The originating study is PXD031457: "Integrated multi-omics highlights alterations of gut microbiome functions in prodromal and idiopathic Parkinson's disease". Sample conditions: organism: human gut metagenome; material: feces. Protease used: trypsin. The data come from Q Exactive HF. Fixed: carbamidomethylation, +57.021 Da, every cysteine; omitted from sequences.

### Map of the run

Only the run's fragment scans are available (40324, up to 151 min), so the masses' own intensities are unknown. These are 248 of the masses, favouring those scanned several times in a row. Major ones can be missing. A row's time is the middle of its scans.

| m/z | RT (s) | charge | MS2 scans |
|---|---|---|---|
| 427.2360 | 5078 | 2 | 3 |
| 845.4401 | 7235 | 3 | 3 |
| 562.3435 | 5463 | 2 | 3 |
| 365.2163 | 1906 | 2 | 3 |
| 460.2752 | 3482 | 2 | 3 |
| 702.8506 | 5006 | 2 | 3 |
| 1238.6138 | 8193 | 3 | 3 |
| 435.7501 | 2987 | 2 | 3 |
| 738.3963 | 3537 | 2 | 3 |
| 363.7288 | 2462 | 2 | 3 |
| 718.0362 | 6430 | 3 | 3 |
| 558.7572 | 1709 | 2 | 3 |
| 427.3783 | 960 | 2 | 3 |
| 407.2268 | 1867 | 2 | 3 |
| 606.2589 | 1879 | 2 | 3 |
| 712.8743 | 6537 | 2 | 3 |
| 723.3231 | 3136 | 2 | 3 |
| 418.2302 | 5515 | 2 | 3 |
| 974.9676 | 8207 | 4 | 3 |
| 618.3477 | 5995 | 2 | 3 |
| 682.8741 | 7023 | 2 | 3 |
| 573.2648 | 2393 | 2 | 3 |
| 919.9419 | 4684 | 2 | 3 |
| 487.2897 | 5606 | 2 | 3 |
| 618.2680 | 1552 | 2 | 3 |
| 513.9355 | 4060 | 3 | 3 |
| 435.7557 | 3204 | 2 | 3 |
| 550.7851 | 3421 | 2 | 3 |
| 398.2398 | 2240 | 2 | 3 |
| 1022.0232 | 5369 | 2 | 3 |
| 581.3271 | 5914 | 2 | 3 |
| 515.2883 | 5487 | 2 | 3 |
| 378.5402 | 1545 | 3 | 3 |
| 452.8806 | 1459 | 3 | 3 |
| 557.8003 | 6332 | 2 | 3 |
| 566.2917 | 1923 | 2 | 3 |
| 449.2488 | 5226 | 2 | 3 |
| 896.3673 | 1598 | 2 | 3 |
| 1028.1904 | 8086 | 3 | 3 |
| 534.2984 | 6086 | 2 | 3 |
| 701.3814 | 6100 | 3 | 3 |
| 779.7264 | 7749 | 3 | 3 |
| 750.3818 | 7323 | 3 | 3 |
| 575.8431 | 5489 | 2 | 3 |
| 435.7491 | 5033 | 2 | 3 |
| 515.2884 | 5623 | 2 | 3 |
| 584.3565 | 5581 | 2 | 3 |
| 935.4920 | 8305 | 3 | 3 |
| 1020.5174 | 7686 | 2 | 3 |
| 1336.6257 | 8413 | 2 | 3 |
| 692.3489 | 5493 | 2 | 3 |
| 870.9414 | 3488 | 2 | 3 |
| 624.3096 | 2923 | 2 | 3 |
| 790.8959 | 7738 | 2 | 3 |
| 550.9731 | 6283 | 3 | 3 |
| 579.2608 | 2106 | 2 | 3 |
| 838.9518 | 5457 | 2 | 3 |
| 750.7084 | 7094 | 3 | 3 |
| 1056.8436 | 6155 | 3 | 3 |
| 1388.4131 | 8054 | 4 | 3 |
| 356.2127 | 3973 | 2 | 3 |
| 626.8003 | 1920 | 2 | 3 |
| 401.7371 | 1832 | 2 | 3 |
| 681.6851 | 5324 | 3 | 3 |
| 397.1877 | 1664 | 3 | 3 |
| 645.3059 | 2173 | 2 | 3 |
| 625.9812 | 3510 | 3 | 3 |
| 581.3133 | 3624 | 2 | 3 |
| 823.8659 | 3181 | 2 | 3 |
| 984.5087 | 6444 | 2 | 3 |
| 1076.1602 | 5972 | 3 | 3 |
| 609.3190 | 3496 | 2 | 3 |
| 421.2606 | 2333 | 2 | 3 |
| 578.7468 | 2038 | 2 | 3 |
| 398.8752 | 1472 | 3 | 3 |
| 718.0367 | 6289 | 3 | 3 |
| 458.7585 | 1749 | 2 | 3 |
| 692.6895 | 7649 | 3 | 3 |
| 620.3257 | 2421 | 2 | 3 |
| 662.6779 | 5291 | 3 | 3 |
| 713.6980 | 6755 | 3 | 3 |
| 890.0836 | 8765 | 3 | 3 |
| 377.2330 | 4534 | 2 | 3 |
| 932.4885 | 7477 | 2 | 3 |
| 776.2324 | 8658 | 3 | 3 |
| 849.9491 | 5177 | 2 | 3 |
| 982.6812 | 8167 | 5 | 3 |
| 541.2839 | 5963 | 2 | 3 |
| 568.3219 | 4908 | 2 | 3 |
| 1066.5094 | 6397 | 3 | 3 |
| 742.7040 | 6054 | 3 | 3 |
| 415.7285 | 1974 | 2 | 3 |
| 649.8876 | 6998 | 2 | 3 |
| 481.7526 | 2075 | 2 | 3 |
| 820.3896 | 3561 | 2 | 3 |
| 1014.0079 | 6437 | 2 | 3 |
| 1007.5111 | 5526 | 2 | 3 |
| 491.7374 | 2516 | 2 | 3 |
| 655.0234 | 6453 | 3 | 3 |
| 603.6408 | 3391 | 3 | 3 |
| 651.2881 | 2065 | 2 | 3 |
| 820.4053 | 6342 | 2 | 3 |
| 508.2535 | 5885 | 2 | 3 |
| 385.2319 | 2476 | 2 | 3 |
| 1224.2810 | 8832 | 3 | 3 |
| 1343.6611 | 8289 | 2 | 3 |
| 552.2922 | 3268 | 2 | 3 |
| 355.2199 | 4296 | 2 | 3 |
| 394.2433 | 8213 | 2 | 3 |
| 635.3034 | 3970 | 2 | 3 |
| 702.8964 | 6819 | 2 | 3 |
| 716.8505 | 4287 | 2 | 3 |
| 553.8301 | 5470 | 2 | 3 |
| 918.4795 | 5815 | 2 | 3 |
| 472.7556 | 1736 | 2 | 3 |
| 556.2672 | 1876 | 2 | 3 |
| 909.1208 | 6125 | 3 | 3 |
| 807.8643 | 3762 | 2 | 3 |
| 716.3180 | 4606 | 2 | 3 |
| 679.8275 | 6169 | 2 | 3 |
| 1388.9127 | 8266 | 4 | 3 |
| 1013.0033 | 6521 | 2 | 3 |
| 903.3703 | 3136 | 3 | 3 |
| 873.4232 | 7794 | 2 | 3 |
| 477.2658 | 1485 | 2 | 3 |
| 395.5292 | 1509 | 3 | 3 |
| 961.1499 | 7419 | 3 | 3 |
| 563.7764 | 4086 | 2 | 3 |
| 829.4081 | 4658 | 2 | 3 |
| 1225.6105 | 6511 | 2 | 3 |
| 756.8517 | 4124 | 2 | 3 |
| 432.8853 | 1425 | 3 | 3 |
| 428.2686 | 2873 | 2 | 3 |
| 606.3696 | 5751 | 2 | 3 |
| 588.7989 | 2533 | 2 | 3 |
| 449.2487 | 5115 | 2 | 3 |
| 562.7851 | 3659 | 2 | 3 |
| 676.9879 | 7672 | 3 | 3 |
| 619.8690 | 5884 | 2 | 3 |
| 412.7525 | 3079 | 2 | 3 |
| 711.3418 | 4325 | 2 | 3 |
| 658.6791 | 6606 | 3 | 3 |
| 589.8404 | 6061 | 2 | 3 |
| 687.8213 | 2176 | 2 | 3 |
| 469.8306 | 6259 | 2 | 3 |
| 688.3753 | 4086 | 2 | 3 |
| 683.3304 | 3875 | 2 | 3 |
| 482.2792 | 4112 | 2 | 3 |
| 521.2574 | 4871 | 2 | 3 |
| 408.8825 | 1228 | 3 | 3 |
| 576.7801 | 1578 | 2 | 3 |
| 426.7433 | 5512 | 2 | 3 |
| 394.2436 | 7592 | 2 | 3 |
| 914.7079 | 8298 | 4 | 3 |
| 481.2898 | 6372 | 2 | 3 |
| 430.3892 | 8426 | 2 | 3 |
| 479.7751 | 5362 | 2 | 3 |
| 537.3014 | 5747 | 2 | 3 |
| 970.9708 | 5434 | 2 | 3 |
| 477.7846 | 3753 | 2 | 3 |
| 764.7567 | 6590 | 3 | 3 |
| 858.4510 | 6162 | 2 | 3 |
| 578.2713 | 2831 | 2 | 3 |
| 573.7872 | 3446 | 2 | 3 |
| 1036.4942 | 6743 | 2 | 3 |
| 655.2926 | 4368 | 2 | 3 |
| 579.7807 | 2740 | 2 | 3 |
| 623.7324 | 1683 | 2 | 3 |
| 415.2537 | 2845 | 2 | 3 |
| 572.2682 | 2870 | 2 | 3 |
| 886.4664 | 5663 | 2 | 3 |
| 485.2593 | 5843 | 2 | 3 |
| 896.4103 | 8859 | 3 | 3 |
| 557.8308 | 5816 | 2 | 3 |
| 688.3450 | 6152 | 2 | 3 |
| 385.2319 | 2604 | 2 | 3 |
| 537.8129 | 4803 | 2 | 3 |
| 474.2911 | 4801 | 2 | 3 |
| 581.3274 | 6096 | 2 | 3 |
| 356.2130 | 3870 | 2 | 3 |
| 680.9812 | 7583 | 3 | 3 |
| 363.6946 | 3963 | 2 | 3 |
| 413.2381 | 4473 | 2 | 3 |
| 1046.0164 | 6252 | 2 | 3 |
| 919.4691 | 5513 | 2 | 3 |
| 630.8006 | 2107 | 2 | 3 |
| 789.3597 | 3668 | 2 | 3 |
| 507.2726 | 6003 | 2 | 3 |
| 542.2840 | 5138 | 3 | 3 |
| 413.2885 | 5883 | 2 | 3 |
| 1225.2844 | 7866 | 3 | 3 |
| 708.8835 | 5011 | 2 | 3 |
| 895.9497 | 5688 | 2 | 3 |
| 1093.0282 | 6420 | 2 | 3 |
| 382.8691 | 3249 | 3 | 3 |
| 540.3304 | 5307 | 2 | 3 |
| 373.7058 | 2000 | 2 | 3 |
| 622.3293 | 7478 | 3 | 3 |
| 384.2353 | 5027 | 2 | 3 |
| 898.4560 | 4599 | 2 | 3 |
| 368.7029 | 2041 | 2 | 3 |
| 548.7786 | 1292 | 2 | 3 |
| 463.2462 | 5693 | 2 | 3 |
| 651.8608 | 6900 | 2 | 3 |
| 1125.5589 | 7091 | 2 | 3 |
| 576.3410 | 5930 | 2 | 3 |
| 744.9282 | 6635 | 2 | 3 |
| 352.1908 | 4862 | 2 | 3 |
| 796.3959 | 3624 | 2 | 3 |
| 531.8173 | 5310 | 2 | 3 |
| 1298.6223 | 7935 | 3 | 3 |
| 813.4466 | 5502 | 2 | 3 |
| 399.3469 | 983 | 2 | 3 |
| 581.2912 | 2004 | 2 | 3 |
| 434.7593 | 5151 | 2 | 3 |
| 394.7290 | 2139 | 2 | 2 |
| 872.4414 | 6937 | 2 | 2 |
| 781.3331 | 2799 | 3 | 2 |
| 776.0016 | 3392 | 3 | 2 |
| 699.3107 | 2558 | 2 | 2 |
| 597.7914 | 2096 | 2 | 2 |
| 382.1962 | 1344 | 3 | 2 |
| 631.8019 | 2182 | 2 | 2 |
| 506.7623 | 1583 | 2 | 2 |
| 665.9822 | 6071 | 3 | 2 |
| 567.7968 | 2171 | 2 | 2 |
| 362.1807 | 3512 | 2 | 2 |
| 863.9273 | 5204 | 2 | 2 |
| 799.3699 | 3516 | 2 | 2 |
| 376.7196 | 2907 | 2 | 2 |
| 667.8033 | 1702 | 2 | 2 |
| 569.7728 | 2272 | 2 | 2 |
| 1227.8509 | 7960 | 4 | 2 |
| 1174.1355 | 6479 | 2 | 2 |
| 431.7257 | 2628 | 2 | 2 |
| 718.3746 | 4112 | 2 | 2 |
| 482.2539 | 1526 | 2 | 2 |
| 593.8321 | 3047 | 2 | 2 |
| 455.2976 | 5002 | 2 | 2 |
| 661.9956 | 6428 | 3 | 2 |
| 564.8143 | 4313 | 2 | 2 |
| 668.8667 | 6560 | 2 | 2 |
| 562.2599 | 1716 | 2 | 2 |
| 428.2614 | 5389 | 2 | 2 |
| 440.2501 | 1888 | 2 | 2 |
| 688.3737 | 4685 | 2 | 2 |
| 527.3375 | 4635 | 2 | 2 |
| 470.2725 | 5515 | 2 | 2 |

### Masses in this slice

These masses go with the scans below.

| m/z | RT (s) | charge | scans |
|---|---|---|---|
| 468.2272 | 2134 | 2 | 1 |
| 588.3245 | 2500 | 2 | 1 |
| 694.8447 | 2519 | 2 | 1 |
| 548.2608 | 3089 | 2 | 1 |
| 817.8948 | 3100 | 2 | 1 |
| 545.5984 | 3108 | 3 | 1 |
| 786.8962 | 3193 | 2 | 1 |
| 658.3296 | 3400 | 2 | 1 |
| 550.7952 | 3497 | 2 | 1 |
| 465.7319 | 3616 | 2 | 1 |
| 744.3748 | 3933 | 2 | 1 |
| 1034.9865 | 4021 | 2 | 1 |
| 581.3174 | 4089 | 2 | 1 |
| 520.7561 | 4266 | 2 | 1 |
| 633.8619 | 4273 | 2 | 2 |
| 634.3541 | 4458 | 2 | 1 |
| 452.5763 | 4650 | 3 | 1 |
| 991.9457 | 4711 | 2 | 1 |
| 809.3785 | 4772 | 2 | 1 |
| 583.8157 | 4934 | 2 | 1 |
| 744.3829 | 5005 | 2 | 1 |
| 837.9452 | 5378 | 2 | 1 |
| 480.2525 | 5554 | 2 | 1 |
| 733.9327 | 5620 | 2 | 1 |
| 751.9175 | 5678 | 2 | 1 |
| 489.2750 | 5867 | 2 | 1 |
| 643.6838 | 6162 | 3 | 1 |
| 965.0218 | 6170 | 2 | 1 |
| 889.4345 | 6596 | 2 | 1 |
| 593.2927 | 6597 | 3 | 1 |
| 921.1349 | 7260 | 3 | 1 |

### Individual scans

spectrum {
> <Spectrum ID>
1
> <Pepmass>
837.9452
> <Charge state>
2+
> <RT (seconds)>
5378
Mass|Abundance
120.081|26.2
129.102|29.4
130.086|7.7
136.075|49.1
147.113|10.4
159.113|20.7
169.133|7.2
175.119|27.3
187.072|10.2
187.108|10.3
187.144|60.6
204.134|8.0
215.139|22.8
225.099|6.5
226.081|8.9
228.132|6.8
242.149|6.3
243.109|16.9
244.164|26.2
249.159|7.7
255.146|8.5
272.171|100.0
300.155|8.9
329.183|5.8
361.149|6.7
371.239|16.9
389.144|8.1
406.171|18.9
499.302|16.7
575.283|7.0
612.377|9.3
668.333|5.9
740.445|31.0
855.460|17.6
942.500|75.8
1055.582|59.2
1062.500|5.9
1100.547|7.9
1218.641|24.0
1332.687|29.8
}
What it could be:
1) TIQNYLSDQIQVPR 99%
Fragment matches: y1 = 175.119; y2 = 272.171; y3 = 371.239; y4 = 499.302; y5 = 612.377; y6 = 740.445; y7 = 855.460; y8 = 942.500; y9 = 1055.582; y10 = 1218.641; y11 = 1332.687; b2 = 215.139; y2-NH3 = 255.146; a2 = 187.144; internal QV = 228.132; internal IQ = 242.149; internal QN = 243.109; internal QNY = 406.171; imm(Y) = 136.075

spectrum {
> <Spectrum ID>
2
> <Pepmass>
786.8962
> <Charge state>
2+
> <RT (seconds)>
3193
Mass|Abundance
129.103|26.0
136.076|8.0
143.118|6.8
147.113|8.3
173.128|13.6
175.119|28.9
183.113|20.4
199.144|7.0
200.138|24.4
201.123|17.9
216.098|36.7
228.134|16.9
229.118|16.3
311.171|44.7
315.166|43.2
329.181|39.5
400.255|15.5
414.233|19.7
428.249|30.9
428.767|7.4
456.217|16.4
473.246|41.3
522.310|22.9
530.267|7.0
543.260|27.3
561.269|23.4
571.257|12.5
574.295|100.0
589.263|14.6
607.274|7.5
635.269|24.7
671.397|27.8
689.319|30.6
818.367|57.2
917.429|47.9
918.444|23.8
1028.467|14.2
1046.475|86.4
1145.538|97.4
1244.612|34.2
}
What it could be:
1) ISQVVEVEDTPSNR 99%
Fragment matches: y1 = 175.119; y4 = 473.246; y5 = 574.295; y6 = 689.319; y7 = 818.367; y8 = 917.429; y9 = 1046.475; y10 = 1145.538; y11 = 1244.612; b2 = 201.123; b3 = 329.181; b4 = 428.249; y4-NH3 = 456.217; y9-H2O = 1028.467; b2-H2O = 183.113; b3-H2O = 311.171; a2 = 173.128; a4 = 400.255; internal VV = 199.144; internal QV-CO = 200.138; internal SQ = 216.098; internal QV = 228.134; internal VE = 229.118; internal SQV = 315.166; internal SQVV = 414.233; y8 iso1 = 918.444

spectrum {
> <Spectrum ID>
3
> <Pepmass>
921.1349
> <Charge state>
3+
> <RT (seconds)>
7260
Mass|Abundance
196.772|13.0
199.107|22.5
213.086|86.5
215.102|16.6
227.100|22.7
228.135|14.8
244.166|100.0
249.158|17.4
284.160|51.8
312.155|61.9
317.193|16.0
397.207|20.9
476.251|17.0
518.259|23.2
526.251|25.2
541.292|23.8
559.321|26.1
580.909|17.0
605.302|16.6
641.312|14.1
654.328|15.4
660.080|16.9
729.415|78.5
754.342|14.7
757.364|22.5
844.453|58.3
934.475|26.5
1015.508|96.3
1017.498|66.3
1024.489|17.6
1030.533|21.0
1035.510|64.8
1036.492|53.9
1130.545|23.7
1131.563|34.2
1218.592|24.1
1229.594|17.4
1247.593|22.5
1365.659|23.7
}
What it could be:
1) YPLADFNITPDVAIVDPELAETMPK isolated at M+2 90%
Fragment matches: y2 = 244.166; y4 = 476.251; y5 = 605.302; y9 = 1015.508; y10 = 1130.545; y11 = 1229.594; b8 = 934.475; b9 = 1035.510; b11 = 1247.593; b9-H2O = 1017.498; internal PDV = 312.155; internal PLAD = 397.207; internal PELAET = 641.312; y10 iso1 = 1131.563

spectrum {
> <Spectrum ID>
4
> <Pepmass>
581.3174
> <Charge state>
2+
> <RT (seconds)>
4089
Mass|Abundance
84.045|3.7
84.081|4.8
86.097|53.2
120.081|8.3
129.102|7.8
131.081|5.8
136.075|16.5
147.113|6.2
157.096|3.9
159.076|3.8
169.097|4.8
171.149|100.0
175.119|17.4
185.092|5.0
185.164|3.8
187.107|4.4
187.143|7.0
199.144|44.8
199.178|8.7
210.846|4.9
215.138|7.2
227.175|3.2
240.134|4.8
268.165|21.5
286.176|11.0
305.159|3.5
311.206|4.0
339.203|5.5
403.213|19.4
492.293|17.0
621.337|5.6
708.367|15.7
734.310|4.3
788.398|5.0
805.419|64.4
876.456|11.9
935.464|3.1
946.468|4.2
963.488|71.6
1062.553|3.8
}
What it could be:
1) VVSAPSEGLFR 99%
Fragment matches: y1 = 175.119; y4 = 492.293; y5 = 621.337; y6 = 708.367; y7 = 805.419; y7^2 = 403.213; y8 = 876.456; y9 = 963.488; y10 = 1062.553; b2 = 199.144; b3 = 286.176; y2-NH3 = 305.159; y7-NH3 = 788.398; y9-NH3 = 946.468; b3-H2O = 268.165; b4-H2O = 339.203; a2 = 171.149; internal SA-CO = 131.081; internal PS-CO = 157.096; internal SA = 159.076; internal AP = 169.097; internal PS = 185.092; internal VS = 187.107; imm(E-H2O) = 84.045; imm(L/I) = 86.097; imm(F) = 120.081

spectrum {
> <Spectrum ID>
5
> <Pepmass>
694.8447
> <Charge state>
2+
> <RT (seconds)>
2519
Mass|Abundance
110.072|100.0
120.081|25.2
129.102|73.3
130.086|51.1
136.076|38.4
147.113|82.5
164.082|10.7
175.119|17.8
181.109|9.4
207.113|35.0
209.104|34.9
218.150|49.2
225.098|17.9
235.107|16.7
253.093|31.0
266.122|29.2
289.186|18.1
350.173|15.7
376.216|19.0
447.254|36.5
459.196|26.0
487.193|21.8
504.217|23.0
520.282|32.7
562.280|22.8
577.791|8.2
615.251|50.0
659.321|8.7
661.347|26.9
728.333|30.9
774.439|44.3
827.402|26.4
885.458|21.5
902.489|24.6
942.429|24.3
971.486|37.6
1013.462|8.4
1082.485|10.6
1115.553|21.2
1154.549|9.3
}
What it could be:
1) AYDHQLVDASAAK 99%
Fragment matches: y1 = 147.113; y2 = 218.150; y3 = 289.186; y4 = 376.216; y5 = 447.254; y6 = 562.280; y7 = 661.347; y8 = 774.439; y9 = 902.489; y10^2 = 520.282; y11^2 = 577.791; y12^2 = 659.321; b2 = 235.107; b4 = 487.193; b5 = 615.251; b6 = 728.333; b7 = 827.402; b8 = 942.429; b9 = 1013.462; y1-H2O = 129.102; y1-NH3 = 130.086; y9-NH3 = 885.458; b10-H2O = 1082.485; a2 = 207.113; a4 = 459.196; internal DH-CO = 225.098; internal DH = 253.093; internal HQ = 266.122; imm(H) = 110.072; imm(Y) = 136.076

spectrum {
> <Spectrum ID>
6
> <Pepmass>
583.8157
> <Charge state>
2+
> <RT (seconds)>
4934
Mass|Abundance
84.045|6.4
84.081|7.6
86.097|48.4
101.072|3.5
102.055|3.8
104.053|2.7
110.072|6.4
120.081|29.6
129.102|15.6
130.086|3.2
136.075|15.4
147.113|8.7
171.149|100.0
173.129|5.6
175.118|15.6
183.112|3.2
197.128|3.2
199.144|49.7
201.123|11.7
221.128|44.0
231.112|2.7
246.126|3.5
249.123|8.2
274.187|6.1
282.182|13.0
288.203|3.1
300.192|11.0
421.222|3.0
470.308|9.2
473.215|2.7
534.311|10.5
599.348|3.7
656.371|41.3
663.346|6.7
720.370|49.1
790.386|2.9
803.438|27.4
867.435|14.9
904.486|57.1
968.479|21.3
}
What it could be:
1) VVTFGEIM[Oxidation]VR 60%
2) VVTFGEVM[Oxidation]LR 40%
Fragment matches, taking the likeliest candidate: y1 = 175.118; y2 = 274.187; y3 = 421.222; y4 = 534.311; y5 = 663.346; y6 = 720.370; y7 = 867.435; y8 = 968.479; b2 = 199.144; b3 = 300.192; y4-CH4SO = 470.308; y5-CH4SO = 599.348; y6-CH4SO = 656.371; y7-CH4SO = 803.438; y8-CH4SO = 904.486; b3-H2O = 282.182; a2 = 171.149; internal VT-CO = 173.129; internal VT-H2O = 183.112; internal VT = 201.123; internal TF-CO = 221.128; internal TF-H2O = 231.112; internal TF = 249.123; imm(E-H2O) = 84.045; imm(L/I) = 86.097; imm(E) = 102.055; imm(M) = 104.053; imm(F) = 120.081

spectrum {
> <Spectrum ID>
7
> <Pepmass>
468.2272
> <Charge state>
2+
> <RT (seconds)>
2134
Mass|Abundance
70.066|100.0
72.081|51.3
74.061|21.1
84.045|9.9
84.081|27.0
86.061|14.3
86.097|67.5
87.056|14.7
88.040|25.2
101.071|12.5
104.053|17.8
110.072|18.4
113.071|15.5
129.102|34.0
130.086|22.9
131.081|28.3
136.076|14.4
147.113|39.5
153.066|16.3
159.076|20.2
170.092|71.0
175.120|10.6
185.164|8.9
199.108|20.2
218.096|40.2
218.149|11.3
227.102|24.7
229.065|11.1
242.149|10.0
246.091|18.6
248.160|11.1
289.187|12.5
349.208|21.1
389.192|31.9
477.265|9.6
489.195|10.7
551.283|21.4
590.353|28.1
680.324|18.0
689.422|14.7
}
What it could be:
1) GTPEFDAAK 99%
Fragment matches: y1 = 147.113; y2 = 218.149; y3 = 289.187; y5 = 551.283; y6 = 680.324; y7^2 = 389.192; b2 = 159.076; y1-H2O = 129.102; y1-NH3 = 130.086; a2 = 131.081; internal PEFD = 489.195; imm(P) = 70.066; imm(T) = 74.061; imm(E-H2O) = 84.045; imm(K-NH3) = 84.081; imm(D) = 88.040

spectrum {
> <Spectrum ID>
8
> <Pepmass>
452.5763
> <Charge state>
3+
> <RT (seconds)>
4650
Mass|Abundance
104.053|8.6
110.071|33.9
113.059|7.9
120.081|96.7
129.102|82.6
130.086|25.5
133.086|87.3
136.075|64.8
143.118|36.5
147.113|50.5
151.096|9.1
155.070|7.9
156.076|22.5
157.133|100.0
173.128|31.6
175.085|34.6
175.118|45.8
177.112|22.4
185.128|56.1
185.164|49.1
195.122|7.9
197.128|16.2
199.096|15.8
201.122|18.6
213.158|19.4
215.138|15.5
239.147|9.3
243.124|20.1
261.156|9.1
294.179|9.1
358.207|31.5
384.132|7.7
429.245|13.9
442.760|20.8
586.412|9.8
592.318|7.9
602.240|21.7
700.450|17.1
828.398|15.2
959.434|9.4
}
What it could be:
1) IALVMDHFAPNK 99%
Fragment matches: y1 = 147.113; y2 = 261.156; y3 = 358.207; y4 = 429.245; y7 = 828.398; y8 = 959.434; b2 = 185.128; y1-H2O = 129.102; y1-NH3 = 130.086; a2 = 157.133; internal MDH = 384.132; imm(M) = 104.053; imm(H) = 110.071; imm(F) = 120.081

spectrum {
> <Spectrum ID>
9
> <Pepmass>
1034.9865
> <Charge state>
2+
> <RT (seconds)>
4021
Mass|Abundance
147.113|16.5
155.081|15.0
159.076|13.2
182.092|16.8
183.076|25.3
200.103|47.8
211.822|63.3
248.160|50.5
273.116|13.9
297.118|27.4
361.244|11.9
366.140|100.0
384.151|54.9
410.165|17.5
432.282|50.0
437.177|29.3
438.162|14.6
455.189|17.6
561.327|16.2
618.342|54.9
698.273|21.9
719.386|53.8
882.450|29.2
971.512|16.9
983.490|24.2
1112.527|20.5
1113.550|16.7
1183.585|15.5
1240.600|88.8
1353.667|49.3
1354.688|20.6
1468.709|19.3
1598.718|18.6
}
What it could be:
1) QANSAEDLGAETYTGEAITK 99%
Fragment matches: y1 = 147.113; y2 = 248.160; y3 = 361.244; y4 = 432.282; y5 = 561.327; y6 = 618.342; y7 = 719.386; y8 = 882.450; y9 = 983.490; y10 = 1112.527; y11 = 1183.585; y12 = 1240.600; y13 = 1353.667; y14 = 1468.709; b2 = 200.103; b2-H2O = 182.092; b2-NH3 = 183.076; b3-NH3 = 297.118; b4-NH3 = 384.151; b5-NH3 = 455.189; b7-H2O = 698.273; internal SA = 159.076; internal ANS = 273.116; y13 iso1 = 1354.688

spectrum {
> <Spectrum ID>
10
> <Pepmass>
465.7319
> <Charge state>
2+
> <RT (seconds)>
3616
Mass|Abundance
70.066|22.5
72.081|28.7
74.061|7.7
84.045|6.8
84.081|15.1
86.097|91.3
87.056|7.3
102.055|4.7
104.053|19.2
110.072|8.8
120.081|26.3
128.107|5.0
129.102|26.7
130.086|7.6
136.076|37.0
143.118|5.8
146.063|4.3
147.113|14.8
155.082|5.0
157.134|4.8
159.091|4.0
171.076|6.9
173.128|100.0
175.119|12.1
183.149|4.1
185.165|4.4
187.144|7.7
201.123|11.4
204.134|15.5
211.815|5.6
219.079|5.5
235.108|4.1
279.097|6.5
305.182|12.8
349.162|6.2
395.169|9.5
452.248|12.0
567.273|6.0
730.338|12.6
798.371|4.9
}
What it could be:
1) SIYDFTGK 99%
Fragment matches: y1 = 147.113; y2 = 204.134; y3 = 305.182; y4 = 452.248; y5 = 567.273; y6 = 730.338; b2 = 201.123; y1-H2O = 129.102; y1-NH3 = 130.086; a2 = 173.128; internal YD = 279.097; imm(T) = 74.061; imm(K-NH3) = 84.081; imm(L/I) = 86.097; imm(F) = 120.081; imm(Y) = 136.076

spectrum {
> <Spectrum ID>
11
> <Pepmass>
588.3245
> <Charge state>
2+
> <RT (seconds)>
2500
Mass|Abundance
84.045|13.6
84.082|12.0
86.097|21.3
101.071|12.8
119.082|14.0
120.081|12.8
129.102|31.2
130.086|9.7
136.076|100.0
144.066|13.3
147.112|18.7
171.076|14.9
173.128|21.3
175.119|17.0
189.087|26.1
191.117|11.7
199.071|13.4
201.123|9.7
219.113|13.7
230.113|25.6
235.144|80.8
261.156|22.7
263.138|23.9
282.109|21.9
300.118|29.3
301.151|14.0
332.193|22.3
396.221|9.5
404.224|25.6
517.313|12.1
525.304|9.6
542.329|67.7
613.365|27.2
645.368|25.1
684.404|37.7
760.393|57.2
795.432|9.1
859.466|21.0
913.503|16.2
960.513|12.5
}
What it could be:
1) VYTQAAPLANK 99%
Fragment matches: y1 = 147.112; y2 = 261.156; y3 = 332.193; y5 = 542.329; y6 = 613.365; y7 = 684.404; y9 = 913.503; b2 = 263.138; y1-H2O = 129.102; y1-NH3 = 130.086; y5-NH3 = 525.304; y8-NH3 = 795.432; a2 = 235.144; internal TQ = 230.113; internal TQA = 301.151; internal PLAN = 396.221; imm(Q-NH3) = 84.045; imm(K-NH3) = 84.082; imm(L/I) = 86.097; imm(Q) = 101.071; imm(Y) = 136.076

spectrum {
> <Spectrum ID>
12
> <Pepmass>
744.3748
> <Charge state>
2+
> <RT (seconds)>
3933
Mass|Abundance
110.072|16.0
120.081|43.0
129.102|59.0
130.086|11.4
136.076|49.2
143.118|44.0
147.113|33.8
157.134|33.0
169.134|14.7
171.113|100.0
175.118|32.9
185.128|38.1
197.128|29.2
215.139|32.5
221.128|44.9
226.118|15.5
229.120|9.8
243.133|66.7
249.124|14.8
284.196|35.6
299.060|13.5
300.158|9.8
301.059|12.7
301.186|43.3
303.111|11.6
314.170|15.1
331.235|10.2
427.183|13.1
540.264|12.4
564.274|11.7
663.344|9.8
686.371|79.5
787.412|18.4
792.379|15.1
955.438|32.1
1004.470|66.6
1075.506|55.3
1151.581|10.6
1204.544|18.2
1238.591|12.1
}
What it could be:
1) VALEAGCTPEEALK 99%
Fragment matches: y1 = 147.113; y3 = 331.235; y6 = 686.371; y7 = 787.412; y9 = 1004.470; y10 = 1075.506; y11 = 1204.544; b2 = 171.113; b3 = 284.196; y1-H2O = 129.102; y1-NH3 = 130.086; a2 = 143.118; internal ALE = 314.170; internal PEEA = 427.183; internal PEEAL = 540.264

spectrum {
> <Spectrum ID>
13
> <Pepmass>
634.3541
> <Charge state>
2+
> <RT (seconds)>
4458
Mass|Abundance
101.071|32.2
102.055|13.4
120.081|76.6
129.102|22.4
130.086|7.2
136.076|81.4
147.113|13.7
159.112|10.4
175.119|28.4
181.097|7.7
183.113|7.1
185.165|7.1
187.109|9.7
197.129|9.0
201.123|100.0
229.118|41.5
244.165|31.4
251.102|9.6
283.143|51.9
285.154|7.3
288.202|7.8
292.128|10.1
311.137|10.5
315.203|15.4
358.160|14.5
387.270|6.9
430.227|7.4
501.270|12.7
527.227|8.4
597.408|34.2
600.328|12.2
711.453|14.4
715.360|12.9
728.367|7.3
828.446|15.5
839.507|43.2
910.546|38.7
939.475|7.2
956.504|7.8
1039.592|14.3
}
What it could be:
1) N[Deamidated]LEAGANPIVLR 98%
Fragment matches: y1 = 175.119; y2 = 288.202; y3 = 387.270; y5 = 597.408; y6 = 711.453; y8 = 839.507; y9 = 910.546; y10 = 1039.592; b2 = 229.118; b3 = 358.160; a2 = 201.123; internal ANP = 283.143; imm(E) = 102.055

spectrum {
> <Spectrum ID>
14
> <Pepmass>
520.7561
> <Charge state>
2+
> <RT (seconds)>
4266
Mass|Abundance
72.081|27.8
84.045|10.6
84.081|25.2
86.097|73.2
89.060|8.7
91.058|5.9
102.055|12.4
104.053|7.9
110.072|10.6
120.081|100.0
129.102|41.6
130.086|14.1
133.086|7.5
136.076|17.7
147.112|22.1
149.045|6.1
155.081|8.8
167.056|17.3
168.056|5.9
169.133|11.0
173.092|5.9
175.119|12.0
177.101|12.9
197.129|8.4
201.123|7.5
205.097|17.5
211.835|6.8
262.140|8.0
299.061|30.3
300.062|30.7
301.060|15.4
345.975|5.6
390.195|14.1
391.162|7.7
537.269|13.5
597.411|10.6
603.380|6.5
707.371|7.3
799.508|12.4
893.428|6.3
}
What it could be:
1) FGEGIFGADK 99%
Fragment matches: y1 = 147.112; y2 = 262.140; y4 = 390.195; y5 = 537.269; y7 = 707.371; y9 = 893.428; b2 = 205.097; b4 = 391.162; y1-H2O = 129.102; y1-NH3 = 130.086; a2 = 177.101; imm(E-H2O) = 84.045; imm(K-NH3) = 84.081; imm(L/I) = 86.097; imm(E) = 102.055; imm(F) = 120.081

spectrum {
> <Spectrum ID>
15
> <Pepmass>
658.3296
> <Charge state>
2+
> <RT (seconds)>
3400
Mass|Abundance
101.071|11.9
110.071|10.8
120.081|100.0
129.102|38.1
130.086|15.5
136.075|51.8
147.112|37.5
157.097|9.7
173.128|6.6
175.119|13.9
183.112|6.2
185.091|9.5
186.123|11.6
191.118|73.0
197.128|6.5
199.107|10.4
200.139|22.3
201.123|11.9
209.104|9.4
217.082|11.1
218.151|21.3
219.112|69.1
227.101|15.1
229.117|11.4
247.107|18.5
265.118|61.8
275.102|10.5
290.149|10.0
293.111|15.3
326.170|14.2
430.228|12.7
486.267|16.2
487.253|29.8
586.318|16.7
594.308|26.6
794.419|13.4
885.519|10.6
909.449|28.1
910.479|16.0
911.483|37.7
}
What it could be:
1) FAADPEVVGPN[Deamidated]AK 98%
Fragment matches: y1 = 147.112; y2 = 218.151; y4 = 430.228; y5 = 487.253; y6 = 586.318; y9 = 911.483; b2 = 219.112; b3 = 290.149; y1-H2O = 129.102; y1-NH3 = 130.086; y2-H2O = 200.139; y2-NH3 = 201.123; a2 = 191.118; internal VG = 157.097; internal PE-CO = 199.107; internal PE = 227.101; internal EV = 229.117; internal PEV = 326.170; imm(F) = 120.081

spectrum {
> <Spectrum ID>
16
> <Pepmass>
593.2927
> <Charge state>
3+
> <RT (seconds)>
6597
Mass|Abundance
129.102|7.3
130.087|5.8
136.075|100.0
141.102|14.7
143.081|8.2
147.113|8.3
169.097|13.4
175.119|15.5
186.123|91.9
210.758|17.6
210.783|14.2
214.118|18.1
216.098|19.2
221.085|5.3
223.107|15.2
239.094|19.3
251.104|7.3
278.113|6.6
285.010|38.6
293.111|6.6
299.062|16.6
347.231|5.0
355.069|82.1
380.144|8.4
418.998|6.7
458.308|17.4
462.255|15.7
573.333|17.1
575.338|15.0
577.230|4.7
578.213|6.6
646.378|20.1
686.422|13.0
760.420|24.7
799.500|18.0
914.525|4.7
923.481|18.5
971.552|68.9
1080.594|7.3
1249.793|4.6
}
What it could be:
1) NTSYEIFYNALDTVK 99%
Fragment matches: y1 = 147.113; y3 = 347.231; y4 = 462.255; y5 = 575.338; y6 = 646.378; y7 = 760.420; y8 = 923.481; b2 = 216.098; y1-H2O = 129.102; y1-NH3 = 130.087; b5-H2O = 577.230; b5-NH3 = 578.213; internal SYE = 380.144; imm(Y) = 136.075

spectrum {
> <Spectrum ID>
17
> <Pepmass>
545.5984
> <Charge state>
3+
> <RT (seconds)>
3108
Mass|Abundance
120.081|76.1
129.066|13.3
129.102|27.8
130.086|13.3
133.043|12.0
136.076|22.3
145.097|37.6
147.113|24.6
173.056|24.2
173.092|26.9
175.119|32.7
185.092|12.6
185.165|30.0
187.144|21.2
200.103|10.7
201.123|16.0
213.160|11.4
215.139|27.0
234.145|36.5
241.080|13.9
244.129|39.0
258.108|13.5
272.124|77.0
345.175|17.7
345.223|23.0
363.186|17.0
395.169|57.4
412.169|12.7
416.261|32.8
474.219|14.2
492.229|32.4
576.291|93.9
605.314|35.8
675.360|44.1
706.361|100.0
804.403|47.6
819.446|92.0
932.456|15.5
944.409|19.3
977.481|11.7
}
What it could be:
1) TATTEQAQEVCAGIR 99%
Fragment matches: y1 = 175.119; y3 = 345.223; y4 = 416.261; y5 = 576.291; y6 = 675.360; y7 = 804.403; y8 = 932.456; b2 = 173.092; a2 = 145.097; imm(C(cam)) = 133.043

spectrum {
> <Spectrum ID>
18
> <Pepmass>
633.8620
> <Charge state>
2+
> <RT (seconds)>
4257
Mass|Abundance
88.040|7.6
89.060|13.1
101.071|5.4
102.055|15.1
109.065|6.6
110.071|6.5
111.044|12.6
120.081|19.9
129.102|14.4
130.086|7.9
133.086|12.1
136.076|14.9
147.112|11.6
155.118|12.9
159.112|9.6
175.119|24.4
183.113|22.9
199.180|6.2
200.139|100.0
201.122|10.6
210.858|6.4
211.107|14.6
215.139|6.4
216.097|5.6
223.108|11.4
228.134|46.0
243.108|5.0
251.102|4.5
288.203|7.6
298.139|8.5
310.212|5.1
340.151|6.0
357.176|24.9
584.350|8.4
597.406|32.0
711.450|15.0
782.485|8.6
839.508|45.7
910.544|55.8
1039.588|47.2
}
Compared with scan 13, this peptide measures about 0.98 Da lighter. The peaks in common include that scan's y1, y2, y5, y6, y8, y9 and y10. Shifted by that mass: that scan's b2 to 228.134, b3 to 357.176.
What it could be:
1) NLEAGANPIVLR 99%
Fragment matches: y1 = 175.119; y2 = 288.203; y5 = 597.406; y6 = 711.450; y7 = 782.485; y8 = 839.508; y9 = 910.544; y10 = 1039.588; b2 = 228.134; b3 = 357.176; b2-NH3 = 211.107; b3-NH3 = 340.151; a2 = 200.139; internal GAN = 243.108; internal PIV = 310.212; imm(E) = 102.055

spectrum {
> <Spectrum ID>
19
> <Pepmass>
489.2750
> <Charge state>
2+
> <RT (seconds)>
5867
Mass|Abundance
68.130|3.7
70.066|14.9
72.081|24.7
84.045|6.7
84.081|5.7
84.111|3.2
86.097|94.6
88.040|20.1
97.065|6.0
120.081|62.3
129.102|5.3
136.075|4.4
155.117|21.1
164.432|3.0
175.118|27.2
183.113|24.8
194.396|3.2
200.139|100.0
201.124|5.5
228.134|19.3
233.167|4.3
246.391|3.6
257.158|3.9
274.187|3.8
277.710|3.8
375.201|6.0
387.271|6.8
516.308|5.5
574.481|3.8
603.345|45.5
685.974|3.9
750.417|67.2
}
What it could be:
1) NLFSELVR 99%
Fragment matches: y1 = 175.118; y2 = 274.187; y3 = 387.271; y4 = 516.308; y5 = 603.345; y6 = 750.417; b2 = 228.134; b3 = 375.201; y2-NH3 = 257.158; a2 = 200.139; imm(V) = 72.081; imm(E-H2O) = 84.045; imm(L/I) = 86.097; imm(F) = 120.081

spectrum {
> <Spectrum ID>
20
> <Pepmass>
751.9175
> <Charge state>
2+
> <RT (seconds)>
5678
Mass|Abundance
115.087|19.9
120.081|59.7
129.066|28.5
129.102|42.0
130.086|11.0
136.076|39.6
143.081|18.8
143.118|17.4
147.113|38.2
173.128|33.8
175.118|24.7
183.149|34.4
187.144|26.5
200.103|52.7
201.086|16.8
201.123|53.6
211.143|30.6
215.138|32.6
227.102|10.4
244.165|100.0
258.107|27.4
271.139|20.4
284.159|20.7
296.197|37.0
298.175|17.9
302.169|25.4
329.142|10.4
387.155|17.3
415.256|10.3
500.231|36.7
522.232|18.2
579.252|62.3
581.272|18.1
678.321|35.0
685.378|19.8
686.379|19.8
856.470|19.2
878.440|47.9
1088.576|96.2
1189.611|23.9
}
What it could be:
1) ISITPISLVGGSACK 99%
Fragment matches: y1 = 147.113; y5 = 522.232; y6 = 579.252; y7 = 678.321; y9 = 878.440; y11 = 1088.576; y12 = 1189.611; b2 = 201.123; b4 = 415.256; y1-H2O = 129.102; y1-NH3 = 130.086; y14-H2O^2 = 686.379; b3-H2O = 296.197; a2 = 173.128; internal SIT-H2O = 284.159; internal PIS = 298.175; internal SIT = 302.169

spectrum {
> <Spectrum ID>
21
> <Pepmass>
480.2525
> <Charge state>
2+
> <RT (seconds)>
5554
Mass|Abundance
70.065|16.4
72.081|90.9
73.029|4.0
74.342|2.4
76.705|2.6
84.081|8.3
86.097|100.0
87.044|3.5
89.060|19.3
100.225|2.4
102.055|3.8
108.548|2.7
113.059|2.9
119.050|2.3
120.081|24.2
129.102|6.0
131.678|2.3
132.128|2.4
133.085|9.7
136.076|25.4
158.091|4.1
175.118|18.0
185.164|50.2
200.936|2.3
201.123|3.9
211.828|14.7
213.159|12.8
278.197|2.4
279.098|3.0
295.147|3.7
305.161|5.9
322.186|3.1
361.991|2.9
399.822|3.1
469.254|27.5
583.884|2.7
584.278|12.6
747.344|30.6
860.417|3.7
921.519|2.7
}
What it could be:
1) VLYDFFR 98%
Fragment matches: y1 = 175.118; y2 = 322.186; y3 = 469.254; y4 = 584.278; y5 = 747.344; y6 = 860.417; b2 = 213.159; y1-NH3 = 158.091; y2-NH3 = 305.161; a2 = 185.164; internal YD = 279.098; internal FF = 295.147; imm(V) = 72.081; imm(L/I) = 86.097; imm(F) = 120.081; imm(Y) = 136.076

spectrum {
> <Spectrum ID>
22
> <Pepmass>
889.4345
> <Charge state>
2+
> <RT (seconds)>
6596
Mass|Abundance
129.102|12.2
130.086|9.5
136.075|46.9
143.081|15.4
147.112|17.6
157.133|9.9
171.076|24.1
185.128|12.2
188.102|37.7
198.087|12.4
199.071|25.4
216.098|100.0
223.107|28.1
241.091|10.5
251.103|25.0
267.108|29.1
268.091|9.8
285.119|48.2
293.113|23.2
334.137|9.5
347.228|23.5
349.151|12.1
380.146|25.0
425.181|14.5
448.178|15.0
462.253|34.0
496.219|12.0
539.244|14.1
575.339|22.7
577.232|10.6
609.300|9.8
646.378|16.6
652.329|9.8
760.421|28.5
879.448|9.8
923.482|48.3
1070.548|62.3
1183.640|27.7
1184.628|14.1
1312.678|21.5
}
The same neutral mass as scan 16, at another charge and at about the same time. Recurring here: scan 16's b2, y1, y3, y4, y5, y6, y7 and y8.
What it could be:
1) NTSYEIFYNALDTVK 99%
Fragment matches: y1 = 147.112; y3 = 347.228; y4 = 462.253; y5 = 575.339; y6 = 646.378; y7 = 760.421; y8 = 923.482; y9 = 1070.548; y10 = 1183.640; y11 = 1312.678; b2 = 216.098; y1-H2O = 129.102; y1-NH3 = 130.086; b2-H2O = 198.087; b2-NH3 = 199.071; b3-H2O = 285.119; b4-H2O = 448.178; a2 = 188.102; internal AL-CO = 157.133; internal AL = 185.128; internal SY-CO = 223.107; internal SY = 251.103; internal YE = 293.113; internal YNA = 349.151; internal SYE = 380.146; internal FYN = 425.181; internal FYNA = 496.219; imm(Y) = 136.075; y10 iso1 = 1184.628

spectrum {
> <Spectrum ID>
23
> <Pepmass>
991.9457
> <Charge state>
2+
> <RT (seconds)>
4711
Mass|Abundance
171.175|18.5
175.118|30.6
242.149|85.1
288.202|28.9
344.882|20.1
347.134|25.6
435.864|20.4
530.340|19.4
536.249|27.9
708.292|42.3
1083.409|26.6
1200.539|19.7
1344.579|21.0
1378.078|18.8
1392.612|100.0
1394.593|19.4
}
What it could be:
1) IQM[Oxidation]TTPLVEMDGDEMTR 90%
Fragment matches: y1 = 175.118; y4 = 536.249; y6 = 708.292; y9 = 1083.409; y12 = 1392.612; b2 = 242.149

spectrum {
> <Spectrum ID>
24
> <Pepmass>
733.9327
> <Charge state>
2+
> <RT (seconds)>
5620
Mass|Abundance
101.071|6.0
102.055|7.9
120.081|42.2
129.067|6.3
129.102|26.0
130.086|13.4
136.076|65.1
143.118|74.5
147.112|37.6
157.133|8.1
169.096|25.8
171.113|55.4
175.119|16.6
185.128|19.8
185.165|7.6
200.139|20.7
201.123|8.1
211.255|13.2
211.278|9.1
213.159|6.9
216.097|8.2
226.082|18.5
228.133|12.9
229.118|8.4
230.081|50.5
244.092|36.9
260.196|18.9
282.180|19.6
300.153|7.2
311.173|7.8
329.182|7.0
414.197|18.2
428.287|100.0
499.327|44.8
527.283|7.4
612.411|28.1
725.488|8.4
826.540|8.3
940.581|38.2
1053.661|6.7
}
What it could be:
1) AVENINTLIAPALK 99%
Fragment matches: y1 = 147.112; y2 = 260.196; y4 = 428.287; y5 = 499.327; y6 = 612.411; y7 = 725.488; y8 = 826.540; y9 = 940.581; y10 = 1053.661; b2 = 171.113; b3 = 300.153; b4 = 414.197; b5 = 527.283; y1-H2O = 129.102; y1-NH3 = 130.086; a2 = 143.118; internal IA-CO = 157.133; internal AP = 169.096; internal IA = 185.128; internal NI-CO = 200.139; internal VE-CO = 201.123; internal NT = 216.097; internal EN-H2O = 226.082; internal NI = 228.133; internal VE = 229.118; internal EN = 244.092; internal IAP = 282.180; internal INT-H2O = 311.173; internal INT = 329.182; imm(E) = 102.055

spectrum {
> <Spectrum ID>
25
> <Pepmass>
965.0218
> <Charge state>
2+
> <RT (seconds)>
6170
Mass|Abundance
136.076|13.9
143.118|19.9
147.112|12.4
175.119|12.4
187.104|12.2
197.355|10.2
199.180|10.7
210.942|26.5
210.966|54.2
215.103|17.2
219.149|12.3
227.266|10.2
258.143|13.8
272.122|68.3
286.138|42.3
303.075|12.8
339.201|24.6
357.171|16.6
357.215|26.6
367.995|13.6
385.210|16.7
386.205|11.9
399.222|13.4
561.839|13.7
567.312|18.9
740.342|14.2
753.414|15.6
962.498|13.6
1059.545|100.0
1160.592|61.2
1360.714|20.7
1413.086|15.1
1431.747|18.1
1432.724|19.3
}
What it could be:
1) VDGILASITPGLKEDLCK 99%
Fragment matches: y1 = 147.112; y8 = 962.498; y9 = 1059.545; y10 = 1160.592; y12 = 1360.714; y13 = 1431.747; b2 = 215.103; b3 = 272.122; b4 = 385.210; a2 = 187.104; a4 = 357.215; internal KE = 258.143; internal DGI = 286.138; internal DGIL = 399.222

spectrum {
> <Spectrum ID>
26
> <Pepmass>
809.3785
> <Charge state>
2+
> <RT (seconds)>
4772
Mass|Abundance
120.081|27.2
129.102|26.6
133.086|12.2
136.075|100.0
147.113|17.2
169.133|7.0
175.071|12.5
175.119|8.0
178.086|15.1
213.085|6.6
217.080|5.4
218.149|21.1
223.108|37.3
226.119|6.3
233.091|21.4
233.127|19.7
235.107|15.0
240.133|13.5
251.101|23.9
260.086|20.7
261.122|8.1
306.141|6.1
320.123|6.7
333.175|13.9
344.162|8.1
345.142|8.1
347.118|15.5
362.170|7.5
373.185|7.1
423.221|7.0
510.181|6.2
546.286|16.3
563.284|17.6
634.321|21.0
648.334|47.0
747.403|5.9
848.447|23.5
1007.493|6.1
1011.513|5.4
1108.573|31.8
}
What it could be:
1) YSSGDPYTLAMVDAK 99%
Fragment matches: y1 = 147.113; y2 = 218.149; y3 = 333.175; y5 = 563.284; y6 = 634.321; y7 = 747.403; y8 = 848.447; y9 = 1011.513; y10 = 1108.573; b2 = 251.101; b5 = 510.181; y1-H2O = 129.102; b2-H2O = 233.091; b3-H2O = 320.123; a2 = 223.108; internal SS = 175.071; internal DP = 213.085; internal PY-CO = 233.127; internal SGD = 260.086; internal PY = 261.122; internal PYT-H2O = 344.162; internal SSGD = 347.118; internal PYT = 362.170; internal PYTLA = 546.286; imm(Y) = 136.075

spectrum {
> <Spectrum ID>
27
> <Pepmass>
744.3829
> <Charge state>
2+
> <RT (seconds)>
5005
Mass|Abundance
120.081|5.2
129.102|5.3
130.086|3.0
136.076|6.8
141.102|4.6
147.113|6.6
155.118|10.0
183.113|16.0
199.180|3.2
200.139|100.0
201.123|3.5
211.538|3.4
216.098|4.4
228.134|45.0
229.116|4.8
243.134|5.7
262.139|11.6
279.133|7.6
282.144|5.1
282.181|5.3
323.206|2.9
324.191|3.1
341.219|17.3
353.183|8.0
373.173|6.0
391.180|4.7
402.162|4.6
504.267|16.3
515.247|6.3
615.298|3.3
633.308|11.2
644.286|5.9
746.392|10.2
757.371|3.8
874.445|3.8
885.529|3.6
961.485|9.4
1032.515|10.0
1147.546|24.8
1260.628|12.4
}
What it could be:
1) NLIDASQLELEDK 99%
Fragment matches: y1 = 147.113; y2 = 262.139; y3 = 391.180; y4 = 504.267; y5 = 633.308; y6 = 746.392; y7 = 874.445; y8 = 961.485; y9 = 1032.515; y10 = 1147.546; y11 = 1260.628; b2 = 228.134; b3 = 341.219; y1-H2O = 129.102; y1-NH3 = 130.086; y3-H2O = 373.173; y5-H2O = 615.298; b3-H2O = 323.206; b3-NH3 = 324.191; a2 = 200.139; internal ID-CO = 201.123; internal SQ = 216.098; internal ID = 229.116; internal LE = 243.134; internal DASQ = 402.162

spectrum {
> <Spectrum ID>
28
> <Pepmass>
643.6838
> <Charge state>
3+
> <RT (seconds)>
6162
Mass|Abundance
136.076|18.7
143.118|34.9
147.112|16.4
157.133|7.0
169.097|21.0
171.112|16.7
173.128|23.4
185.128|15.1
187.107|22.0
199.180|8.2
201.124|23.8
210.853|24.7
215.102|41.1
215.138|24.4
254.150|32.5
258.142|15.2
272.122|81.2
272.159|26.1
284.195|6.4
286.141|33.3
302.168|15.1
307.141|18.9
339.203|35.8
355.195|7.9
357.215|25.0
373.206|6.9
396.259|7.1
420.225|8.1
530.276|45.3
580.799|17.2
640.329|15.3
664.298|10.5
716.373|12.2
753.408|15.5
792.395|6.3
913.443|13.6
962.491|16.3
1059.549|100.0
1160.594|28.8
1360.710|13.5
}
The same neutral mass as scan 25, in a different charge state and at about the same time. Recurring here: scan 25's b2, b3, y1, y8, y9, y10 and y12.
What it could be:
1) VDGILASITPGLKEDLCK 99%
Fragment matches: y1 = 147.112; y2 = 307.141; y3 = 420.225; y5 = 664.298; y6 = 792.395; y8 = 962.491; y9 = 1059.549; y9^2 = 530.276; y10 = 1160.594; y10^2 = 580.799; y12 = 1360.710; y13^2 = 716.373; b2 = 215.102; b3 = 272.122; a2 = 187.107; internal GI-CO = 143.118; internal LA-CO = 157.133; internal GI = 171.112; internal SI-CO = 173.128; internal LA = 185.128; internal SI = 201.124; internal IT = 215.138; internal LAS-H2O = 254.150; internal KE = 258.142; internal LAS = 272.159; internal GIL = 284.195; internal DGI = 286.141; internal SIT = 302.168; internal ASIT = 373.206; internal PGLK = 396.259; internal PGLKED = 640.329

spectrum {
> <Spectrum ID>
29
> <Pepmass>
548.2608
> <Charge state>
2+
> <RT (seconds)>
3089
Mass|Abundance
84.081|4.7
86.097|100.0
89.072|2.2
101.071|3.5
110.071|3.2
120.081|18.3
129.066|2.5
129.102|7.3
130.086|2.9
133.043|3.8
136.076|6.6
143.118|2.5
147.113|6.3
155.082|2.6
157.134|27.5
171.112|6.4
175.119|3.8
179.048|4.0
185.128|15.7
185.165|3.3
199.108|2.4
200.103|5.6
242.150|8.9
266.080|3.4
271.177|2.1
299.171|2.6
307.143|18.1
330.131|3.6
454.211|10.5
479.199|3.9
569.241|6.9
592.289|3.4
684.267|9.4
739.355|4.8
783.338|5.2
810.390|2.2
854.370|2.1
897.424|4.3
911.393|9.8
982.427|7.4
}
What it could be:
1) IAGAVDDFCK 99%
Fragment matches: y1 = 147.113; y2 = 307.143; y3 = 454.211; y4 = 569.241; y5 = 684.267; y6 = 783.338; y7 = 854.370; y8 = 911.393; y9 = 982.427; b2 = 185.128; b3 = 242.150; y1-H2O = 129.102; y1-NH3 = 130.086; a2 = 157.134; internal AG-CO = 101.071; internal AG = 129.066; internal AV-CO = 143.118; internal AV = 171.112; internal AGA = 200.103; internal AGAV = 299.171; internal VDD = 330.131; imm(K-NH3) = 84.081; imm(L/I) = 86.097; imm(F) = 120.081; imm(C(cam)) = 133.043

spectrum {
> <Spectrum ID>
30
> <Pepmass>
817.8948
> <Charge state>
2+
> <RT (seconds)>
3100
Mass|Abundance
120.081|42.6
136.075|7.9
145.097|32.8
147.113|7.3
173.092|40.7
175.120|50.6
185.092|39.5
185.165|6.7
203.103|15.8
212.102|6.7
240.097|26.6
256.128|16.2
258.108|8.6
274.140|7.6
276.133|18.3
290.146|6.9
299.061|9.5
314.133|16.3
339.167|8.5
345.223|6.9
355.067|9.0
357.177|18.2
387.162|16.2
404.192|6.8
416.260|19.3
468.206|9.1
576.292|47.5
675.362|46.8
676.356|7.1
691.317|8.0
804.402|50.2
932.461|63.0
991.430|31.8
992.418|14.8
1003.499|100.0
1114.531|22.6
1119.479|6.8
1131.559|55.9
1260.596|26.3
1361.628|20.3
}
The same neutral mass as scan 17, in a different charge state and at about the same time. Recurring here: that scan's b2, y1, y3, y4, y5, y6, y7 and y8.
What it could be:
1) TATTEQAQEVCAGIR 99%
Fragment matches: y1 = 175.120; y3 = 345.223; y4 = 416.260; y5 = 576.292; y6 = 675.362; y7 = 804.402; y8 = 932.461; y9 = 1003.499; y10 = 1131.559; y11 = 1260.596; y12 = 1361.628; b2 = 173.092; b3 = 274.140; y10-NH3 = 1114.531; b3-H2O = 256.128; b4-H2O = 357.177; a2 = 145.097; internal TT-H2O = 185.092; internal TT = 203.103; internal EQ-H2O = 240.097; internal EQ = 258.108; y6 iso1 = 676.356

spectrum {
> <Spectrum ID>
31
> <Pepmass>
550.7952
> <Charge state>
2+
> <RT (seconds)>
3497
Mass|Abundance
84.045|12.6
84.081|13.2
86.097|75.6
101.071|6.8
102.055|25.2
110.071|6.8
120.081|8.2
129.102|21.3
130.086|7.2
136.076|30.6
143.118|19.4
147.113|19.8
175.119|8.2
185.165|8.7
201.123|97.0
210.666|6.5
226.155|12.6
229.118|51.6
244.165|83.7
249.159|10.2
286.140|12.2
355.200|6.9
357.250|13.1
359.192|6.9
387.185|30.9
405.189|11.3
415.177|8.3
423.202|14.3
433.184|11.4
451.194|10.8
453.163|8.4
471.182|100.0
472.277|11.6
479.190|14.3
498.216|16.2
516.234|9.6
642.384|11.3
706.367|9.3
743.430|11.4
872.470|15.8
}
What it could be:
1) KEEEIEVPK 90%
2) DIEKEEIPK 5%
Fragment matches, taking the likeliest candidate: y1 = 147.113; y2 = 244.165; y4 = 472.277; b3 = 387.185; b4 = 516.234; y1-H2O = 129.102; y1-NH3 = 130.086; y2-H2O = 226.155; b4-H2O = 498.216; a3 = 359.192; imm(E-H2O) = 84.045; imm(K-NH3) = 84.081; imm(L/I) = 86.097; imm(E) = 102.055

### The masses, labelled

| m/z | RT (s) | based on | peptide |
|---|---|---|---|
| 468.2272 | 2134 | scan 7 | GTPEFDAAK |
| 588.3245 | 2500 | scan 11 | VYTQAAPLANK |
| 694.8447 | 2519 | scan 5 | AYDHQLVDASAAK |
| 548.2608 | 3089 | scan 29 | IAGAVDDFCK |
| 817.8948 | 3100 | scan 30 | TATTEQAQEVCAGIR |
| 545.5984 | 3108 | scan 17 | TATTEQAQEVCAGIR |
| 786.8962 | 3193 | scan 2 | ISQVVEVEDTPSNR |
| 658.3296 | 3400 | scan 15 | FAADPEVVGPN[Deamidated]AK |
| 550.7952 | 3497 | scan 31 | KEEEIEVPK |
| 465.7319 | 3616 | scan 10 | SIYDFTGK |
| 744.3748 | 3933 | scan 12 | VALEAGCTPEEALK |
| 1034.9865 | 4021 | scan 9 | QANSAEDLGAETYTGEAITK |
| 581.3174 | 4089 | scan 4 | VVSAPSEGLFR |
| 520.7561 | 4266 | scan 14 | FGEGIFGADK |
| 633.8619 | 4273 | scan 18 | NLEAGANPIVLR |
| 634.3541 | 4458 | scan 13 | N[Deamidated]LEAGANPIVLR |
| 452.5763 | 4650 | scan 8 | IALVMDHFAPNK |
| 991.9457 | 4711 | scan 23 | IQM[Oxidation]TTPLVEMDGDEMTR |
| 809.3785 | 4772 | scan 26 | YSSGDPYTLAMVDAK |
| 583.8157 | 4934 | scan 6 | VVTFGEIM[Oxidation]VR (uncertain) |
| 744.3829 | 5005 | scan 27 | NLIDASQLELEDK |
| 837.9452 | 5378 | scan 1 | TIQNYLSDQIQVPR |
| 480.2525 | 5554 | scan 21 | VLYDFFR |
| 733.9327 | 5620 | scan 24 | AVENINTLIAPALK |
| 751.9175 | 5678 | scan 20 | ISITPISLVGGSACK |
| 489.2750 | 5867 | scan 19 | NLFSELVR |
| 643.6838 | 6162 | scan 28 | VDGILASITPGLKEDLCK |
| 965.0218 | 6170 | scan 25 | VDGILASITPGLKEDLCK |
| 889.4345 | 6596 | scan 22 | NTSYEIFYNALDTVK |
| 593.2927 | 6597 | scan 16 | NTSYEIFYNALDTVK |
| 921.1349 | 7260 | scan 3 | YPLADFNITPDVAIVDPELAETMPK isolated at M+2 |